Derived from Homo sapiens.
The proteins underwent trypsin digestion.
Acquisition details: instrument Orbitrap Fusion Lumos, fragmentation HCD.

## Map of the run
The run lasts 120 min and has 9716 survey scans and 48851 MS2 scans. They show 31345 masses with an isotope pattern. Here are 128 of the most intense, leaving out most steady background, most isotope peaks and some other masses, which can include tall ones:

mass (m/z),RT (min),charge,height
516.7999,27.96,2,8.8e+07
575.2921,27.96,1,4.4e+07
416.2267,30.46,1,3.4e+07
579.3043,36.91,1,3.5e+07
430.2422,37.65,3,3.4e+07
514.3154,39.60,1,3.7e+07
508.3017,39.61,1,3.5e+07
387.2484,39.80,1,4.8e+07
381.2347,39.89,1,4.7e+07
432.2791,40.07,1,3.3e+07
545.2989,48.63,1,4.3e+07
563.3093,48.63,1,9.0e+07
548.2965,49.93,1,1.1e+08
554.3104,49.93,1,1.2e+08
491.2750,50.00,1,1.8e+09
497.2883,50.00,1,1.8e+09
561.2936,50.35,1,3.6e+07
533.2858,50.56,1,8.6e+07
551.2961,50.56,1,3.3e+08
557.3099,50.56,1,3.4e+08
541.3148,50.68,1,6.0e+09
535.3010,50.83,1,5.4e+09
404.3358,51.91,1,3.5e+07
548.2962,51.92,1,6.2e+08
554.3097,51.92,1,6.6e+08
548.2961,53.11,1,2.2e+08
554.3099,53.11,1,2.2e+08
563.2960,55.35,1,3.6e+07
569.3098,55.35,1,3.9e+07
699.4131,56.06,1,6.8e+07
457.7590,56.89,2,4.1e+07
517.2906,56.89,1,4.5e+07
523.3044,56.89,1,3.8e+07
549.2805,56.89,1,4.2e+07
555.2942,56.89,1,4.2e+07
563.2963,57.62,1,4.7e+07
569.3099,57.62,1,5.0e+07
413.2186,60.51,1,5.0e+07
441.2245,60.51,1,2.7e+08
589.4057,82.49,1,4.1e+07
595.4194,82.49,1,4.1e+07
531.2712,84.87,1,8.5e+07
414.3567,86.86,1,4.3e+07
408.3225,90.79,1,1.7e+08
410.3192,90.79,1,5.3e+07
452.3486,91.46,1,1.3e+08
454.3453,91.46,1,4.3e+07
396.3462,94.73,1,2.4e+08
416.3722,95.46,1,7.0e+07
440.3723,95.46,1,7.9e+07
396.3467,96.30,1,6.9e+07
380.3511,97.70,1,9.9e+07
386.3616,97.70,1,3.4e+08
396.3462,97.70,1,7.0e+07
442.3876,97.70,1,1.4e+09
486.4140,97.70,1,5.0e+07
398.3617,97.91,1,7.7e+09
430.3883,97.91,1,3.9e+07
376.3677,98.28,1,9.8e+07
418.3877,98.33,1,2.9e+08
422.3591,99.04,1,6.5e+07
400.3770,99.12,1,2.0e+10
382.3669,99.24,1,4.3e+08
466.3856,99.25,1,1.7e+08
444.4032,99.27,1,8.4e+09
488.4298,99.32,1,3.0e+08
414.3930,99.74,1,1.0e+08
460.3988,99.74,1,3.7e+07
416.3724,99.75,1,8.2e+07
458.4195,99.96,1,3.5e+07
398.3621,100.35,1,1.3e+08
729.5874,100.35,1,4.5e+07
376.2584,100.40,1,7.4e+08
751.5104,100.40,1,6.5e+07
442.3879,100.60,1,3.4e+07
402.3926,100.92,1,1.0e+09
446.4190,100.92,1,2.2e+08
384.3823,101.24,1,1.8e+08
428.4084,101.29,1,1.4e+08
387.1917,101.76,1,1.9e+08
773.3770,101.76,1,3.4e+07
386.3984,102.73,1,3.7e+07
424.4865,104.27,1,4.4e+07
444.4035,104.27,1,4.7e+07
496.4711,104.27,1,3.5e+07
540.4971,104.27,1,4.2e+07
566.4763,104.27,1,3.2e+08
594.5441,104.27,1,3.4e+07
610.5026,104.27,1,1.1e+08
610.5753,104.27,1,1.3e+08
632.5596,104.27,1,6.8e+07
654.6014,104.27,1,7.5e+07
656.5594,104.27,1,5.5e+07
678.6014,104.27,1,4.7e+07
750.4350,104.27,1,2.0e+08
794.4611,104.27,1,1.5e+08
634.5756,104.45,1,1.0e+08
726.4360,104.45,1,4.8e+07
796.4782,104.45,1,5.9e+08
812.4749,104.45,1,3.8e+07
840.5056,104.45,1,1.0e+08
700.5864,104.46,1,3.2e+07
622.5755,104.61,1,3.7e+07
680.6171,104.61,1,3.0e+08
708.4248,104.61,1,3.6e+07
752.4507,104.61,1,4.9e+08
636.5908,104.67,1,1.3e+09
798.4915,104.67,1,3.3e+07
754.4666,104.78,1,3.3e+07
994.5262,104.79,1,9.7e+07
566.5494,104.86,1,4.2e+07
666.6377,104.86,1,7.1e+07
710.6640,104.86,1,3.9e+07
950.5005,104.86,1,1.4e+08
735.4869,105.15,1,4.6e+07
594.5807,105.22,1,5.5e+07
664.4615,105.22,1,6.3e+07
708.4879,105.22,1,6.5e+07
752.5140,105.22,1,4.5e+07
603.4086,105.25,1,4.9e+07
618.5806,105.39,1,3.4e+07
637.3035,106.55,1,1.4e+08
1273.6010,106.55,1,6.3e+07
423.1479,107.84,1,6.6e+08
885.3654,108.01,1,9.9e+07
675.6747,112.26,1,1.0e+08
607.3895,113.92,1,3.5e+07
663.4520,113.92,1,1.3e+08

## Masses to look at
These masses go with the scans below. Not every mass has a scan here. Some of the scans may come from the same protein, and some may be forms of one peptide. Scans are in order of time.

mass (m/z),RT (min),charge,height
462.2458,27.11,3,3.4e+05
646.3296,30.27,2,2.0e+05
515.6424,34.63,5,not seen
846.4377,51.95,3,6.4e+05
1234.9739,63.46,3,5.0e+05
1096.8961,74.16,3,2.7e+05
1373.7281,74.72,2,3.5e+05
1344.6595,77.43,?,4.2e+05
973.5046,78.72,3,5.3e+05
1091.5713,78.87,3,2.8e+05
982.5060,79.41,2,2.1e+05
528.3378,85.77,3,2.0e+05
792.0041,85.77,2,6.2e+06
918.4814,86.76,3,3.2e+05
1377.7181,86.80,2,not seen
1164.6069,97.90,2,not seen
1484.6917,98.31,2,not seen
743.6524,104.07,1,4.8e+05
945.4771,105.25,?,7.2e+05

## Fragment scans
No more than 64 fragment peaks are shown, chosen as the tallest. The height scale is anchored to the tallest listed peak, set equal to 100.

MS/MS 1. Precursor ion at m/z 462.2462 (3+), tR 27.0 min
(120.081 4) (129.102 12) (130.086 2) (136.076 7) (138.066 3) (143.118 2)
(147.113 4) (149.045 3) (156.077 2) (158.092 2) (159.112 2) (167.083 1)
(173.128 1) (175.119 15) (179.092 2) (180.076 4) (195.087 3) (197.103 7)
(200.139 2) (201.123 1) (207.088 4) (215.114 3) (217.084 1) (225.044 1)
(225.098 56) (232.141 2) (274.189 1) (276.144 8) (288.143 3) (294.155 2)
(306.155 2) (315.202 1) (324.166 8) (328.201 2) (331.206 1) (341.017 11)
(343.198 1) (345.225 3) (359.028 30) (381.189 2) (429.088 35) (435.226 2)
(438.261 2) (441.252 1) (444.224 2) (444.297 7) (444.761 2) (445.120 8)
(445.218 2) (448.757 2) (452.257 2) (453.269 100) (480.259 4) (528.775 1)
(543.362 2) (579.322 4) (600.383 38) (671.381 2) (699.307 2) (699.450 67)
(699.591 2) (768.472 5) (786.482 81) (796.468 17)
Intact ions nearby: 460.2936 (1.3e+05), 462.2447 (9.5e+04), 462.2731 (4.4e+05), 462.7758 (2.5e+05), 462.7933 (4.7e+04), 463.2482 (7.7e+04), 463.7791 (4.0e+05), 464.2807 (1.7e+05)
What it could be: no confident match
A peptide near this m/z would explain some peaks: HSVGVVIGR (2+), giving y1 175.12, b2 225.10, y2 232.14, b3 324.17, y3 345.23, b4 381.19, b5 480.26, y5 543.36, b6 579.32, y6 600.38, y7 699.45, y8 786.48

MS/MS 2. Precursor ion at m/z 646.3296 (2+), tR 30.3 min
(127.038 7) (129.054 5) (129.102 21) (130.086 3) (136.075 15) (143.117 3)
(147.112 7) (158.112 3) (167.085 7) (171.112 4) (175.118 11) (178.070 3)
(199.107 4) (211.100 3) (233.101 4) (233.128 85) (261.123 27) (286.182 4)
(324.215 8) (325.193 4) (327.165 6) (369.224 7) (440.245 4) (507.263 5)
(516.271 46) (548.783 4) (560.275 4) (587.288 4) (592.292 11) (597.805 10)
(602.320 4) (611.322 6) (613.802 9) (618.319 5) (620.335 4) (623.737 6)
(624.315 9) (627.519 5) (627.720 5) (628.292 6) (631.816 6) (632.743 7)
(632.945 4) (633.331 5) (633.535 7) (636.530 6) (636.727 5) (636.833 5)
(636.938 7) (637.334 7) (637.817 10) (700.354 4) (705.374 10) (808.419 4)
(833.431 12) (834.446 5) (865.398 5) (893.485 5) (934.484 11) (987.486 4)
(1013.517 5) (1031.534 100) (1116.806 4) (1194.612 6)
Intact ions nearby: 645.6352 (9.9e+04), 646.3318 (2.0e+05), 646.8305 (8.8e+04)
What it could be:
1. PYPTQITQSEK (confident)
From: Dolichyl-diphosphooligosaccharide--protein glycosyltransferase subunit 1 (RPN1, P04843)
Annotation:
129.10 y1-H2O
130.09 y1-NH3
136.08 imm(Y)
147.11 y1
171.11 internal PT-CO
199.11 internal PT
233.13 a2
261.12 b2
327.17 internal PTQ
507.26 y9-H2O++
516.27 y9++
587.29 b5
592.29 y5
597.81 y10++
637.33 p-H2O++
637.82 p-NH3++
700.35 b6
705.37 y6
833.43 y7
934.48 y8
1013.52 y9-H2O
1031.53 y9
1194.61 y10

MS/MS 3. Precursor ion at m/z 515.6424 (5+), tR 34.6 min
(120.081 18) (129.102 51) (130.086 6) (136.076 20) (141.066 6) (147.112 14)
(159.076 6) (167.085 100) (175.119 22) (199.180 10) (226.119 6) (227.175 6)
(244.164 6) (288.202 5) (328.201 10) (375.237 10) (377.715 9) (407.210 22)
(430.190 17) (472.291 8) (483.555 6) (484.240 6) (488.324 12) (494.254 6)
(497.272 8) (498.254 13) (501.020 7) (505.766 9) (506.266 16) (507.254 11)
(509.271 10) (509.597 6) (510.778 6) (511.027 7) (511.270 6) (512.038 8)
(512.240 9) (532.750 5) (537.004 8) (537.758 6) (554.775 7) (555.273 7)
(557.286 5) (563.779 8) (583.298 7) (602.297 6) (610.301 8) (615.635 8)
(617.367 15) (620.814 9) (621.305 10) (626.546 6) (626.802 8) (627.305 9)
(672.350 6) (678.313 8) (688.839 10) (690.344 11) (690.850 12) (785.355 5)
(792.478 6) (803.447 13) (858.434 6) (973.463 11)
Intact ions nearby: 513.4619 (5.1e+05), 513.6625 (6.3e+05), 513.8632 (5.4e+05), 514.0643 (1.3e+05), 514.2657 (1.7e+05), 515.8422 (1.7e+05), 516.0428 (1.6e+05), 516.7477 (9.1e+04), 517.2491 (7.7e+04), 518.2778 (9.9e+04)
What it could be:
1. ADKDYHFKVDNDENEHQ[Deamidated]LSLR (confident)
From: Nucleophosmin (NPM1, P06748)
Annotation:
120.08 imm(F)
136.08 imm(Y)
159.08 a2
175.12 y1
288.20 y2
375.24 y3
377.72 y6++
430.19 b4
483.56 b12+++
488.32 y4
512.04 p-H2O^5
512.24 p-NH3^5
554.78 y9-H2O++
555.27 y9-NH3++
563.78 y9++
610.30 b10++
615.64 y15+++
617.37 y5
678.31 y11++
785.36 y13++

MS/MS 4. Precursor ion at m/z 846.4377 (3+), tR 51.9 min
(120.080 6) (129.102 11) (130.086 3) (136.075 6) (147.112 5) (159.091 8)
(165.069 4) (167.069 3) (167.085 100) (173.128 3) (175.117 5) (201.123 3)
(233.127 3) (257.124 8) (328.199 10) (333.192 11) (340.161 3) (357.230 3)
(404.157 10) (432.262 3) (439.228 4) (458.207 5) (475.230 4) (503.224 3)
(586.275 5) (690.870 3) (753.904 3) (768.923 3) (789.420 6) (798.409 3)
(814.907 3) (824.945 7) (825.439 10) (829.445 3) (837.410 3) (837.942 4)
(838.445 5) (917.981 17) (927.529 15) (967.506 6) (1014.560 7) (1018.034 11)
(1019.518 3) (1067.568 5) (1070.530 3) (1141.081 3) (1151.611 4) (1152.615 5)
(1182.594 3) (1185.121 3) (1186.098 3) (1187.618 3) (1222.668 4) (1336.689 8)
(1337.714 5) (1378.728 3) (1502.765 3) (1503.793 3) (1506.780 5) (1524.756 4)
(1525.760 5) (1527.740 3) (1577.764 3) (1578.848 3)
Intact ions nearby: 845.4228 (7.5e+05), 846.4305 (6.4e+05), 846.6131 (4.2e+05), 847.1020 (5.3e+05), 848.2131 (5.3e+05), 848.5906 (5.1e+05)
What it could be:
1. AGQM[Oxidation]VTVWAAGAGVAHSPPSTLVWK (confident)
From: Lamin-B2 (LMNB2, Q03252)
Annotation:
129.10 y1-H2O
130.09 y1-NH3
147.11 y1
159.09 imm(W)
257.12 b3
333.19 y2
340.16 b4-CH4SO
404.16 b4
432.26 y3
439.23 b5-CH4SO
475.23 a5
503.22 b5
586.28 b6-H2O
753.90 y15++
789.42 y16++
824.95 y17++
917.98 y18++
927.53 y8
967.51 y19++
1014.56 y9
1018.03 y20++
1067.57 y21++
1141.08 y22++
1151.61 y10
1152.62 y10 13C
1222.67 y11
1378.73 y13
1506.78 y15

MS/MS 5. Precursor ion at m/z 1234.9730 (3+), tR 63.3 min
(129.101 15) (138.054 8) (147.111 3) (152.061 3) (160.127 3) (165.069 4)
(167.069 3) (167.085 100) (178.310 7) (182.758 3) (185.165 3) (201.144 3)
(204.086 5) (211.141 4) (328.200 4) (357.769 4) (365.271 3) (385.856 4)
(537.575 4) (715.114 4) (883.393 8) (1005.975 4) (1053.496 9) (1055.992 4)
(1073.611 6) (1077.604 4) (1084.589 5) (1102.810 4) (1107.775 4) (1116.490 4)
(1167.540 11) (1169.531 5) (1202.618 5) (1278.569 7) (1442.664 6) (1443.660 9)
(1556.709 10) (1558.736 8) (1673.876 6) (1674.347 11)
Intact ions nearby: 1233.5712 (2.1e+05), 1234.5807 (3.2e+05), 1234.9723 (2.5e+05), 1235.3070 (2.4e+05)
What it could be: not identified

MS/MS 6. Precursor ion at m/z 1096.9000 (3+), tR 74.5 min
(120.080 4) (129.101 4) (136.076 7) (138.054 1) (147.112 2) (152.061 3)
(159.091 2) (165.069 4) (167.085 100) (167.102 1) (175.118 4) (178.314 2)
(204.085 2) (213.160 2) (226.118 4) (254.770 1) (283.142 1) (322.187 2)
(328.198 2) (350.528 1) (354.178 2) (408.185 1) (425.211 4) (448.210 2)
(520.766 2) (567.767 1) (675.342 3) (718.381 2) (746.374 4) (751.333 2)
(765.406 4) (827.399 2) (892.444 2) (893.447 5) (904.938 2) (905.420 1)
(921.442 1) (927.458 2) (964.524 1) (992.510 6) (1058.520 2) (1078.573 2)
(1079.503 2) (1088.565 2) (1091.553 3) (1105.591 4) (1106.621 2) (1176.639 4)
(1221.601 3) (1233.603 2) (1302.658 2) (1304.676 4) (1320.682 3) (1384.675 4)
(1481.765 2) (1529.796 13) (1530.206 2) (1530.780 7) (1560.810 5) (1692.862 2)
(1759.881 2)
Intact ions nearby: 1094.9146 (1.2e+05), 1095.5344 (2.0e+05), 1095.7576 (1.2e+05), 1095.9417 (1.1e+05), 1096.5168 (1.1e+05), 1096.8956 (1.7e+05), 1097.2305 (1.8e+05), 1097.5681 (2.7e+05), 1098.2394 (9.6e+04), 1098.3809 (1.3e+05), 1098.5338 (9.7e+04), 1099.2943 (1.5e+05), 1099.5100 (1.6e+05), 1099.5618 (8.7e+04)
What it could be:
1. LVYPPGFM[Oxidation]GLAASLYYPQQAIVFAQVSGER (confident)
From: MICOS complex subunit MIC26 (APOO, Q9BUR5)
Annotation:
120.08 imm(F)
136.08 imm(Y)
175.12 y1
213.16 b2
354.18 internal PQQ
425.21 internal PQQA
448.21 y4
675.34 y6
746.37 y7
765.41 y14++
893.45 y8
921.44 b8
992.51 y9
1088.57 y10-NH3
1091.55 b10
1105.59 y10
1176.64 y11
1233.60 b12
1302.66 b13-H2O
1304.68 y12
1320.68 b13
1529.80 y14
1692.86 y15
1759.88 b16

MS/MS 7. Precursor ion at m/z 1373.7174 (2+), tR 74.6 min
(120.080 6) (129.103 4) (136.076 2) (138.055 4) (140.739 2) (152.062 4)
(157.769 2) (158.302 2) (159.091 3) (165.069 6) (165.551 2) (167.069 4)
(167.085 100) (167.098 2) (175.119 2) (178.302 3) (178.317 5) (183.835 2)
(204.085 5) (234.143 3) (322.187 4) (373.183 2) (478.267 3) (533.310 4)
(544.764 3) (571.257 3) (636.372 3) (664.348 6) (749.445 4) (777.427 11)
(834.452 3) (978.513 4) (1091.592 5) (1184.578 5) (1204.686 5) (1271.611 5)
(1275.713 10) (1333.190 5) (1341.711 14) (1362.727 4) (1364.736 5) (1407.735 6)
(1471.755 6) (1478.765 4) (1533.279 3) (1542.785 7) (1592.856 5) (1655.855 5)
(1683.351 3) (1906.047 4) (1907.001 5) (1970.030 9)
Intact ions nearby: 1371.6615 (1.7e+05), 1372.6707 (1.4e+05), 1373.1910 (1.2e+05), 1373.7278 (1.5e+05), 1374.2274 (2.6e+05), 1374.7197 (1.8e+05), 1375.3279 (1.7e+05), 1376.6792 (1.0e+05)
What it could be:
1. KYSVWIGGSILASLSTFQQM[Oxidation]WISK (confident)
From: Actin, cytoplasmic 2 (ACTG1, P63261) (or a close relative)
Annotation:
120.08 imm(F)
129.10 y1-H2O
136.08 imm(Y)
159.09 imm(W)
234.14 y2
478.27 b4
533.31 y4
664.35 b5
777.43 b6
834.45 b7
978.51 b9
1091.59 b10
1184.58 y9
1204.69 b11
1271.61 y10
1275.71 b12
1362.73 b13
1364.74 p-H2O++
1407.74 y12-CH4SO
1478.77 y13-CH4SO
1542.79 y13
1655.86 y14
1970.03 y18

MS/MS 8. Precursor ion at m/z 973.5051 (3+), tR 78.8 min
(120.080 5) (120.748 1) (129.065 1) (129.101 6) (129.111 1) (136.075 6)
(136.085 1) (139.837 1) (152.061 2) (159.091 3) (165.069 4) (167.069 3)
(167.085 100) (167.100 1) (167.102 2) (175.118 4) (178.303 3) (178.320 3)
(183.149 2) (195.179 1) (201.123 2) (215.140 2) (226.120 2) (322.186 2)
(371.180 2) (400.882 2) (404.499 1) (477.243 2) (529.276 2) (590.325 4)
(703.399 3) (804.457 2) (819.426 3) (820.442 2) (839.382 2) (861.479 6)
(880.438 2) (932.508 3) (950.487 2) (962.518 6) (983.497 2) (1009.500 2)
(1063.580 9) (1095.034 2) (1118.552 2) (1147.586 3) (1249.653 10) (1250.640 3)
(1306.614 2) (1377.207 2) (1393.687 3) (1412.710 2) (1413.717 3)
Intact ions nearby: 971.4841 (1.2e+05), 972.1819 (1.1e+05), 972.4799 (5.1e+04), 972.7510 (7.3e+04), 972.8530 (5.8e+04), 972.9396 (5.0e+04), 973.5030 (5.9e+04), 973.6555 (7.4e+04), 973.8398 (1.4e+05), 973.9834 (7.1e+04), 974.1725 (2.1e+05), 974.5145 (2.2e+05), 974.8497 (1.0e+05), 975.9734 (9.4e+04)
What it could be:
1. KFSLDDLLTNVM[Oxidation]LYWTTGTIISSQR (confident)
From: Epoxide hydrolase 1 (EPHX1, P07099)
Annotation:
120.08 imm(F)
136.08 imm(Y)
159.09 imm(W)
175.12 y1
477.24 y4
590.33 y5
703.40 y6
804.46 y7
819.43 b7
861.48 y8
932.51 b8
962.52 y9
1063.58 y10
1147.59 b10
1249.65 y11
1393.69 b12
1412.71 y12
1413.72 y12 13C

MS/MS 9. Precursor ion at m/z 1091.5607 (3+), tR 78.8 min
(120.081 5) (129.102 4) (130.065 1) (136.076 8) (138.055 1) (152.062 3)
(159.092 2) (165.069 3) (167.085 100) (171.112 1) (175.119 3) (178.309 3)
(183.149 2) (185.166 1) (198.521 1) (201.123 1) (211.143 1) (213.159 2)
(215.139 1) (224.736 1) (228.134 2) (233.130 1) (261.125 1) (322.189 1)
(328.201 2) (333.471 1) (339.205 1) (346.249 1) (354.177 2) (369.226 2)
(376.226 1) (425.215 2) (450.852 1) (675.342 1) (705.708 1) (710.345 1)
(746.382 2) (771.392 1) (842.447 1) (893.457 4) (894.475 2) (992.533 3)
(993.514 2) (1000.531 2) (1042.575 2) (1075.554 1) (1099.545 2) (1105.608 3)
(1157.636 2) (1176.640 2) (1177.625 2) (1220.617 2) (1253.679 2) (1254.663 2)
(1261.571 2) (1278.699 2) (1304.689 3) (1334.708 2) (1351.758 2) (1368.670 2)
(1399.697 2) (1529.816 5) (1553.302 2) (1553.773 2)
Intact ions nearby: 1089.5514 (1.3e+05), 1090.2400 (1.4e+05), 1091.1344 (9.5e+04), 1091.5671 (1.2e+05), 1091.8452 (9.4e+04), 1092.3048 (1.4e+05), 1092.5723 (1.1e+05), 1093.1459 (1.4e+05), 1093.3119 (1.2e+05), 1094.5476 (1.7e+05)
Against scan 6, this peptide measures about 16.02 Da lighter. Shared peaks include scan 6's y1, y6, y7, y8, y9, y10, y11 and y14. Shifted by that mass: that scan's b10 to 1075.55, b13 to 1304.69.
What it could be:
1. LVYPPGFMGLAASLYYPQQAIVFAQVSGER (fairly confident)
From: MICOS complex subunit MIC26 (APOO, Q9BUR5)
Annotation:
120.08 imm(F)
136.08 imm(Y)
175.12 y1
185.17 a2
213.16 b2
354.18 internal PQQ
376.23 b3
425.22 internal PQQA
675.34 y6
746.38 y7
893.46 y8
992.53 y9
1075.55 b10
1099.55 y20++
1105.61 y10
1176.64 y11
1304.69 b13
1529.82 y14

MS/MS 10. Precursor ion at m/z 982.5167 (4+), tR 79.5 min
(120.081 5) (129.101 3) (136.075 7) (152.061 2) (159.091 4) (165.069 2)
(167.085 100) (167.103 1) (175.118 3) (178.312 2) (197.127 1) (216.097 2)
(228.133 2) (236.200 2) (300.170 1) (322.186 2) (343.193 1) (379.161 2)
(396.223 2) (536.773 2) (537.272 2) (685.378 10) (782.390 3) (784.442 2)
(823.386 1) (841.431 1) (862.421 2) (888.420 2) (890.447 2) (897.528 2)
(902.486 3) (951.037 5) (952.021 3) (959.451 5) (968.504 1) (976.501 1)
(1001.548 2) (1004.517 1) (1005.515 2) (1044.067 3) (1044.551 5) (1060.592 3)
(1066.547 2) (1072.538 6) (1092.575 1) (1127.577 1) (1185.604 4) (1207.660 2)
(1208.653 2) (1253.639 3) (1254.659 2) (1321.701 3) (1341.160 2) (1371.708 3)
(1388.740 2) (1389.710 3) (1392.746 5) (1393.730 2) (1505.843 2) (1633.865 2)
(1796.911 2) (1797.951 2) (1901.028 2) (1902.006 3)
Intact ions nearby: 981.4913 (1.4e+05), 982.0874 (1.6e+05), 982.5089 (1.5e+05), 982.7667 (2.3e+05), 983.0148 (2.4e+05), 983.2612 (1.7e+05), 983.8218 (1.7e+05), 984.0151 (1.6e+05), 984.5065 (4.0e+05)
What it could be:
1. LQRDYPDALITNYYLWPAVQLANFYLVPLHYR with an M+1 precursor (fairly confident)
From: Mitochondrial inner membrane protein Mpv17 (MPV17, P39210)
Annotation:
120.08 imm(F)
136.08 imm(Y)
159.09 imm(W)
175.12 y1
343.19 y5++
379.16 internal TNY
396.22 internal PAVQ
536.77 b9++
537.27 b9++ 13C
685.38 y5
782.39 b13++
784.44 y6
888.42 b7
897.53 y7
902.49 y15++
951.04 y16++
959.45 b8
1004.52 b16-H2O++
1044.07 y17++
1044.55 a9
1060.59 y8
1072.54 b9
1185.60 b10
1207.66 y9
1208.65 y9 13C
1321.70 y10
1392.75 y11
1505.84 y12
1633.87 y13
1901.03 y16

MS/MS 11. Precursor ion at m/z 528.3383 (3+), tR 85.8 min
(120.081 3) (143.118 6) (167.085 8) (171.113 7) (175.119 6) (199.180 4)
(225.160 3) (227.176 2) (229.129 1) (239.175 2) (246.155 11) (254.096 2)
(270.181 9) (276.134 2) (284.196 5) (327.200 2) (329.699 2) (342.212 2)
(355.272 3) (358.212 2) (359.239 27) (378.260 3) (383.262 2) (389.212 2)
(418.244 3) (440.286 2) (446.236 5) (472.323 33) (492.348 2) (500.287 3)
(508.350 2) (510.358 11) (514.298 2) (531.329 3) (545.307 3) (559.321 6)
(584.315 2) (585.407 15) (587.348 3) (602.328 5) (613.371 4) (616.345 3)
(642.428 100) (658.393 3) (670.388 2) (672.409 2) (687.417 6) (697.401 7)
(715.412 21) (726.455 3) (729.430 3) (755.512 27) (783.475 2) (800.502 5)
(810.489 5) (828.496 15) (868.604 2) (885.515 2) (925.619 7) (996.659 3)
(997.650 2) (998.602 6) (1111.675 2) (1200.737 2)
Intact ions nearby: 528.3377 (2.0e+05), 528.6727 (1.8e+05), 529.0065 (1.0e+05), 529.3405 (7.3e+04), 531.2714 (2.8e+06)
What it could be:
1. LGVIGFAGLIGLLLAR (confident)
From: MICOS complex subunit MIC26 (APOO, Q9BUR5)
Annotation:
120.08 imm(F)
143.12 a2
171.11 b2
175.12 y1
199.18 internal LI-CO
227.18 internal LI
229.13 y2-NH3
246.16 y2
270.18 b3
276.13 internal GFA
284.20 internal GLI
327.20 internal GVIG
342.21 y3-NH3
355.27 a4
359.24 y3
378.26 y7++
383.26 b4
440.29 b5
472.32 y4
585.41 y5
587.35 b6
642.43 y6
658.39 b7
687.42 a8
697.40 b8-H2O
715.41 b8
755.51 y7
800.50 a9
810.49 b9-H2O
828.50 b9
868.60 y8
925.62 y9
996.66 y10
998.60 b11
1111.68 b12
1200.74 y12

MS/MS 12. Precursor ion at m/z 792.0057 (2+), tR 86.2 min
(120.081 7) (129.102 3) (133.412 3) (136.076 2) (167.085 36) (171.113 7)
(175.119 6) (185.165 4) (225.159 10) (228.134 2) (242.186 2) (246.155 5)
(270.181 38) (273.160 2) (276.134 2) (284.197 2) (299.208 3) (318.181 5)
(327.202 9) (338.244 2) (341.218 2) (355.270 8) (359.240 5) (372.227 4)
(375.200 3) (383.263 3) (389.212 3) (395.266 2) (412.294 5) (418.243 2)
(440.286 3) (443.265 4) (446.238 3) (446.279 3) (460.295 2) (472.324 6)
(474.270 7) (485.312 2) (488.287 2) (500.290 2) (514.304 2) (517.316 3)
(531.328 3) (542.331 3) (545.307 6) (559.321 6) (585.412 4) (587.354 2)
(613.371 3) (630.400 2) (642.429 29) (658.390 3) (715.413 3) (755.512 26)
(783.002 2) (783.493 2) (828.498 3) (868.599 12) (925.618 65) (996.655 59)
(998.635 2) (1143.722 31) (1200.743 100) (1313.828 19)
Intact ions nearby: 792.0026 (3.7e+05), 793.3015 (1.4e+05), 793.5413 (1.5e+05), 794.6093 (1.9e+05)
Same neutral mass as scan 11, in a different charge state and at about the same time. Shared peaks include that scan's y4, y5, y6, y7, y8, y9, y10 and y12.
What it could be:
1. LGVIGFAGLIGLLLAR (confident)
From: MICOS complex subunit MIC26 (APOO, Q9BUR5)
Annotation:
120.08 imm(F)
171.11 b2
175.12 y1
242.19 a3
246.16 y2
270.18 b3
276.13 internal GFA
284.20 internal GLI
318.18 internal IGF
327.20 internal GVIG
341.22 internal GLIG
355.27 a4
359.24 y3
383.26 b4
412.29 a5
440.29 b5
472.32 y4
585.41 y5
587.35 b6
630.40 a7
642.43 y6
658.39 b7
715.41 b8
755.51 y7
783.00 p-H2O++
783.49 p-NH3++
828.50 b9
868.60 y8
925.62 y9
996.66 y10
1143.72 y11
1200.74 y12
1313.83 y13

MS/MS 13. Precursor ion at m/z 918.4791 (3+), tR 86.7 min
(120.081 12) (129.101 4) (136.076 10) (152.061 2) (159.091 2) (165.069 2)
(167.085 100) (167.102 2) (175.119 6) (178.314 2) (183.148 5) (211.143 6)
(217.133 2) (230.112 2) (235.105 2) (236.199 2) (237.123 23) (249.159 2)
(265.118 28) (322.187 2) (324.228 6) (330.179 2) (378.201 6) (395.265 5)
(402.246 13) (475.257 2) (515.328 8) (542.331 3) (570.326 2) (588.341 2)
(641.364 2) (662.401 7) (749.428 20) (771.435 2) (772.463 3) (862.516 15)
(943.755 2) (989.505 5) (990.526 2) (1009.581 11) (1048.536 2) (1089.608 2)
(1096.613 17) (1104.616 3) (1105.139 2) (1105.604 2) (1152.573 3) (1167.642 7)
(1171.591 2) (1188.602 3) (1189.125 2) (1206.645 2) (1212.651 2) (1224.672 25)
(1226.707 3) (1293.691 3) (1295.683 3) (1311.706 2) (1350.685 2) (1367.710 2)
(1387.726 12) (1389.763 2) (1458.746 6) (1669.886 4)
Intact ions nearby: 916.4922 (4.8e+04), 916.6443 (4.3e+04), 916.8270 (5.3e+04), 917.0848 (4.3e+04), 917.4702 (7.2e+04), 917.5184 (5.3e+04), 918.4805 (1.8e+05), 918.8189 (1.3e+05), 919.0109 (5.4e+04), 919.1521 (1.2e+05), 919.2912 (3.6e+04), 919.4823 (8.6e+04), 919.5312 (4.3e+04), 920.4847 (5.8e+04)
What it could be:
1. TYIPILAFTQM[Oxidation]AYGASFLSFLGGIR (confident)
From: Transmembrane protein 69 (TMEM69, Q5SWH9)
Annotation:
120.08 imm(F)
136.08 imm(Y)
175.12 y1
183.15 internal IP-CO
211.14 internal IP
230.11 internal TQ
237.12 a2
265.12 b2
324.23 internal IPI
378.20 b3
395.27 internal PILA
402.25 y4
475.26 b4
515.33 y5
542.33 internal PILAF
570.33 b5-H2O
588.34 b5
662.40 y6
749.43 y7
772.46 b7
862.52 y8
1009.58 y9
1096.61 y10
1167.64 y11
1188.60 y22++
1206.65 y12-H2O
1224.67 y12
1295.68 b11
1387.73 y13
1458.75 y14

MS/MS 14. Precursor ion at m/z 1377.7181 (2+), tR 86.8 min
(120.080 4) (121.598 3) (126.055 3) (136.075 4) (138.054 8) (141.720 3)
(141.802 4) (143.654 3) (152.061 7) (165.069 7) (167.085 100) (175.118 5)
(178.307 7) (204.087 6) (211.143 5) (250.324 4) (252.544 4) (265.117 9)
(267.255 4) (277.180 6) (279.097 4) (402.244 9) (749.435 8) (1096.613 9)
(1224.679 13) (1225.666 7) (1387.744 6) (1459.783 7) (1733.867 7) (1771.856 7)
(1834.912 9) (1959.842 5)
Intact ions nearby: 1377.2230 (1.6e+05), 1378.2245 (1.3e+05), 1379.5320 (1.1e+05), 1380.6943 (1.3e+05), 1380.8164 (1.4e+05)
What it could be:
1. TYIPILAFTQM[Oxidation]AYGASFLSFLGGIR with an M+1 precursor (fairly confident)
From: Transmembrane protein 69 (TMEM69, Q5SWH9)
Annotation:
120.08 imm(F)
136.08 imm(Y)
175.12 y1
265.12 b2
402.24 y4
749.44 y7
1096.61 y10
1224.68 y12
1387.74 y13
1733.87 y16
1834.91 y17

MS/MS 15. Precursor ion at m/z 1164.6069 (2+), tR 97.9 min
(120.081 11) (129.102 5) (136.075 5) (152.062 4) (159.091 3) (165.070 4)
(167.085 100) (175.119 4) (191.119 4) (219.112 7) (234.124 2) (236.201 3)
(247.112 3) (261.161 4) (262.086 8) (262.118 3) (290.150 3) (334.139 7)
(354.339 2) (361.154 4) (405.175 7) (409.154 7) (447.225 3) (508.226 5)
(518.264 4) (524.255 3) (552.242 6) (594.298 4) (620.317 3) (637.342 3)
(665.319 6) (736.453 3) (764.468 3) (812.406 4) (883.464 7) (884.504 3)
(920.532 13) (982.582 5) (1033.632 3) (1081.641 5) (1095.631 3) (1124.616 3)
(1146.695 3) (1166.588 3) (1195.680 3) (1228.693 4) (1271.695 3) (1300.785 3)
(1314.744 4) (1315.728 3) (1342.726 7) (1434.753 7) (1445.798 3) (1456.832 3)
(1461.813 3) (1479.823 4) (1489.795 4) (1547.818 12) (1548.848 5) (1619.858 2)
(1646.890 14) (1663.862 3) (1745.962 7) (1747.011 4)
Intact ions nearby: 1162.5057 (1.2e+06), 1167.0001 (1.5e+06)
What it could be:
1. AFADFLFASTILHLVVM[Oxidation]NFVG (confident)
From: Dolichyl-diphosphooligosaccharide--protein glycosyltransferase subunit DAD1 (DAD1, P61803)
Annotation:
120.08 imm(F)
191.12 a2
219.11 b2
290.15 b3
334.14 internal FAD
361.15 internal VM[Oxidation]N
405.18 b4
409.15 internal M[Oxidation]NF
447.23 internal ADFL
552.24 b5
665.32 b6
812.41 b7
1166.59 b11-H2O
1434.75 b13
1445.80 y13
1547.82 b14
1646.89 b15
1663.86 y15
1745.96 b16

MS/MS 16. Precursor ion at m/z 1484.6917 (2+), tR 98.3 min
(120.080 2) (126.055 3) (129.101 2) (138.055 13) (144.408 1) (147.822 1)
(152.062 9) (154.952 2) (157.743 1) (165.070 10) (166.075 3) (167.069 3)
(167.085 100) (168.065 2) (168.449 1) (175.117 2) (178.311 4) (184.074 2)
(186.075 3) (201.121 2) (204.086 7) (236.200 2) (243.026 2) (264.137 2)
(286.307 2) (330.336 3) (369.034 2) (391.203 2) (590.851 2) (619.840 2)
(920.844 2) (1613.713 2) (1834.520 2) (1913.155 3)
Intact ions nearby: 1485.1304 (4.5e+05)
What it could be: no reliable match

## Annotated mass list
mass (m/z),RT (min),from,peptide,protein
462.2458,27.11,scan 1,unassigned,-
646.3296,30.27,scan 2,PYPTQITQSEK,RPN1
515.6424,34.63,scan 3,ADKDYHFKVDNDENEHQ[Deamidated]LSLR,NPM1
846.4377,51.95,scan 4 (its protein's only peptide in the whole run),AGQM[Oxidation]VTVWAAGAGVAHSPPSTLVWK,LMNB2 (rests on one peptide)
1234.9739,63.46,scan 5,unassigned,-
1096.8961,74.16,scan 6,LVYPPGFM[Oxidation]GLAASLYYPQQAIVFAQVSGER,APOO
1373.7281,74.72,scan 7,KYSVWIGGSILASLSTFQQM[Oxidation]WISK,ACTG1 (or a close relative)
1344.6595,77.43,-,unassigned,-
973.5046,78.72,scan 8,KFSLDDLLTNVM[Oxidation]LYWTTGTIISSQR,EPHX1
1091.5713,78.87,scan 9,LVYPPGFMGLAASLYYPQQAIVFAQVSGER,APOO
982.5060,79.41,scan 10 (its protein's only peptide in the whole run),LQRDYPDALITNYYLWPAVQLANFYLVPLHYR with an M+1 precursor,MPV17 (rests on one peptide)
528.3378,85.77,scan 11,LGVIGFAGLIGLLLAR,APOO
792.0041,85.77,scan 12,LGVIGFAGLIGLLLAR,APOO
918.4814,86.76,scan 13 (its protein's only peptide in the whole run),TYIPILAFTQM[Oxidation]AYGASFLSFLGGIR,TMEM69 (rests on one peptide)
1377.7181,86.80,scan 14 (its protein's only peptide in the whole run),TYIPILAFTQM[Oxidation]AYGASFLSFLGGIR with an M+1 precursor,TMEM69 (rests on one peptide)
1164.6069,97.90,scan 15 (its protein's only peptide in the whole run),AFADFLFASTILHLVVM[Oxidation]NFVG,DAD1 (rests on one peptide)
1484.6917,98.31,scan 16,unassigned,-
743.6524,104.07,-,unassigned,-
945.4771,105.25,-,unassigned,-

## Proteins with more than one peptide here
- Scans 6, 9, 11 and 12: 2 peptides of MICOS complex subunit MIC26 (APOO, Q9BUR5). These scans cover residues 114-129 and 136-165 of its 198 residues.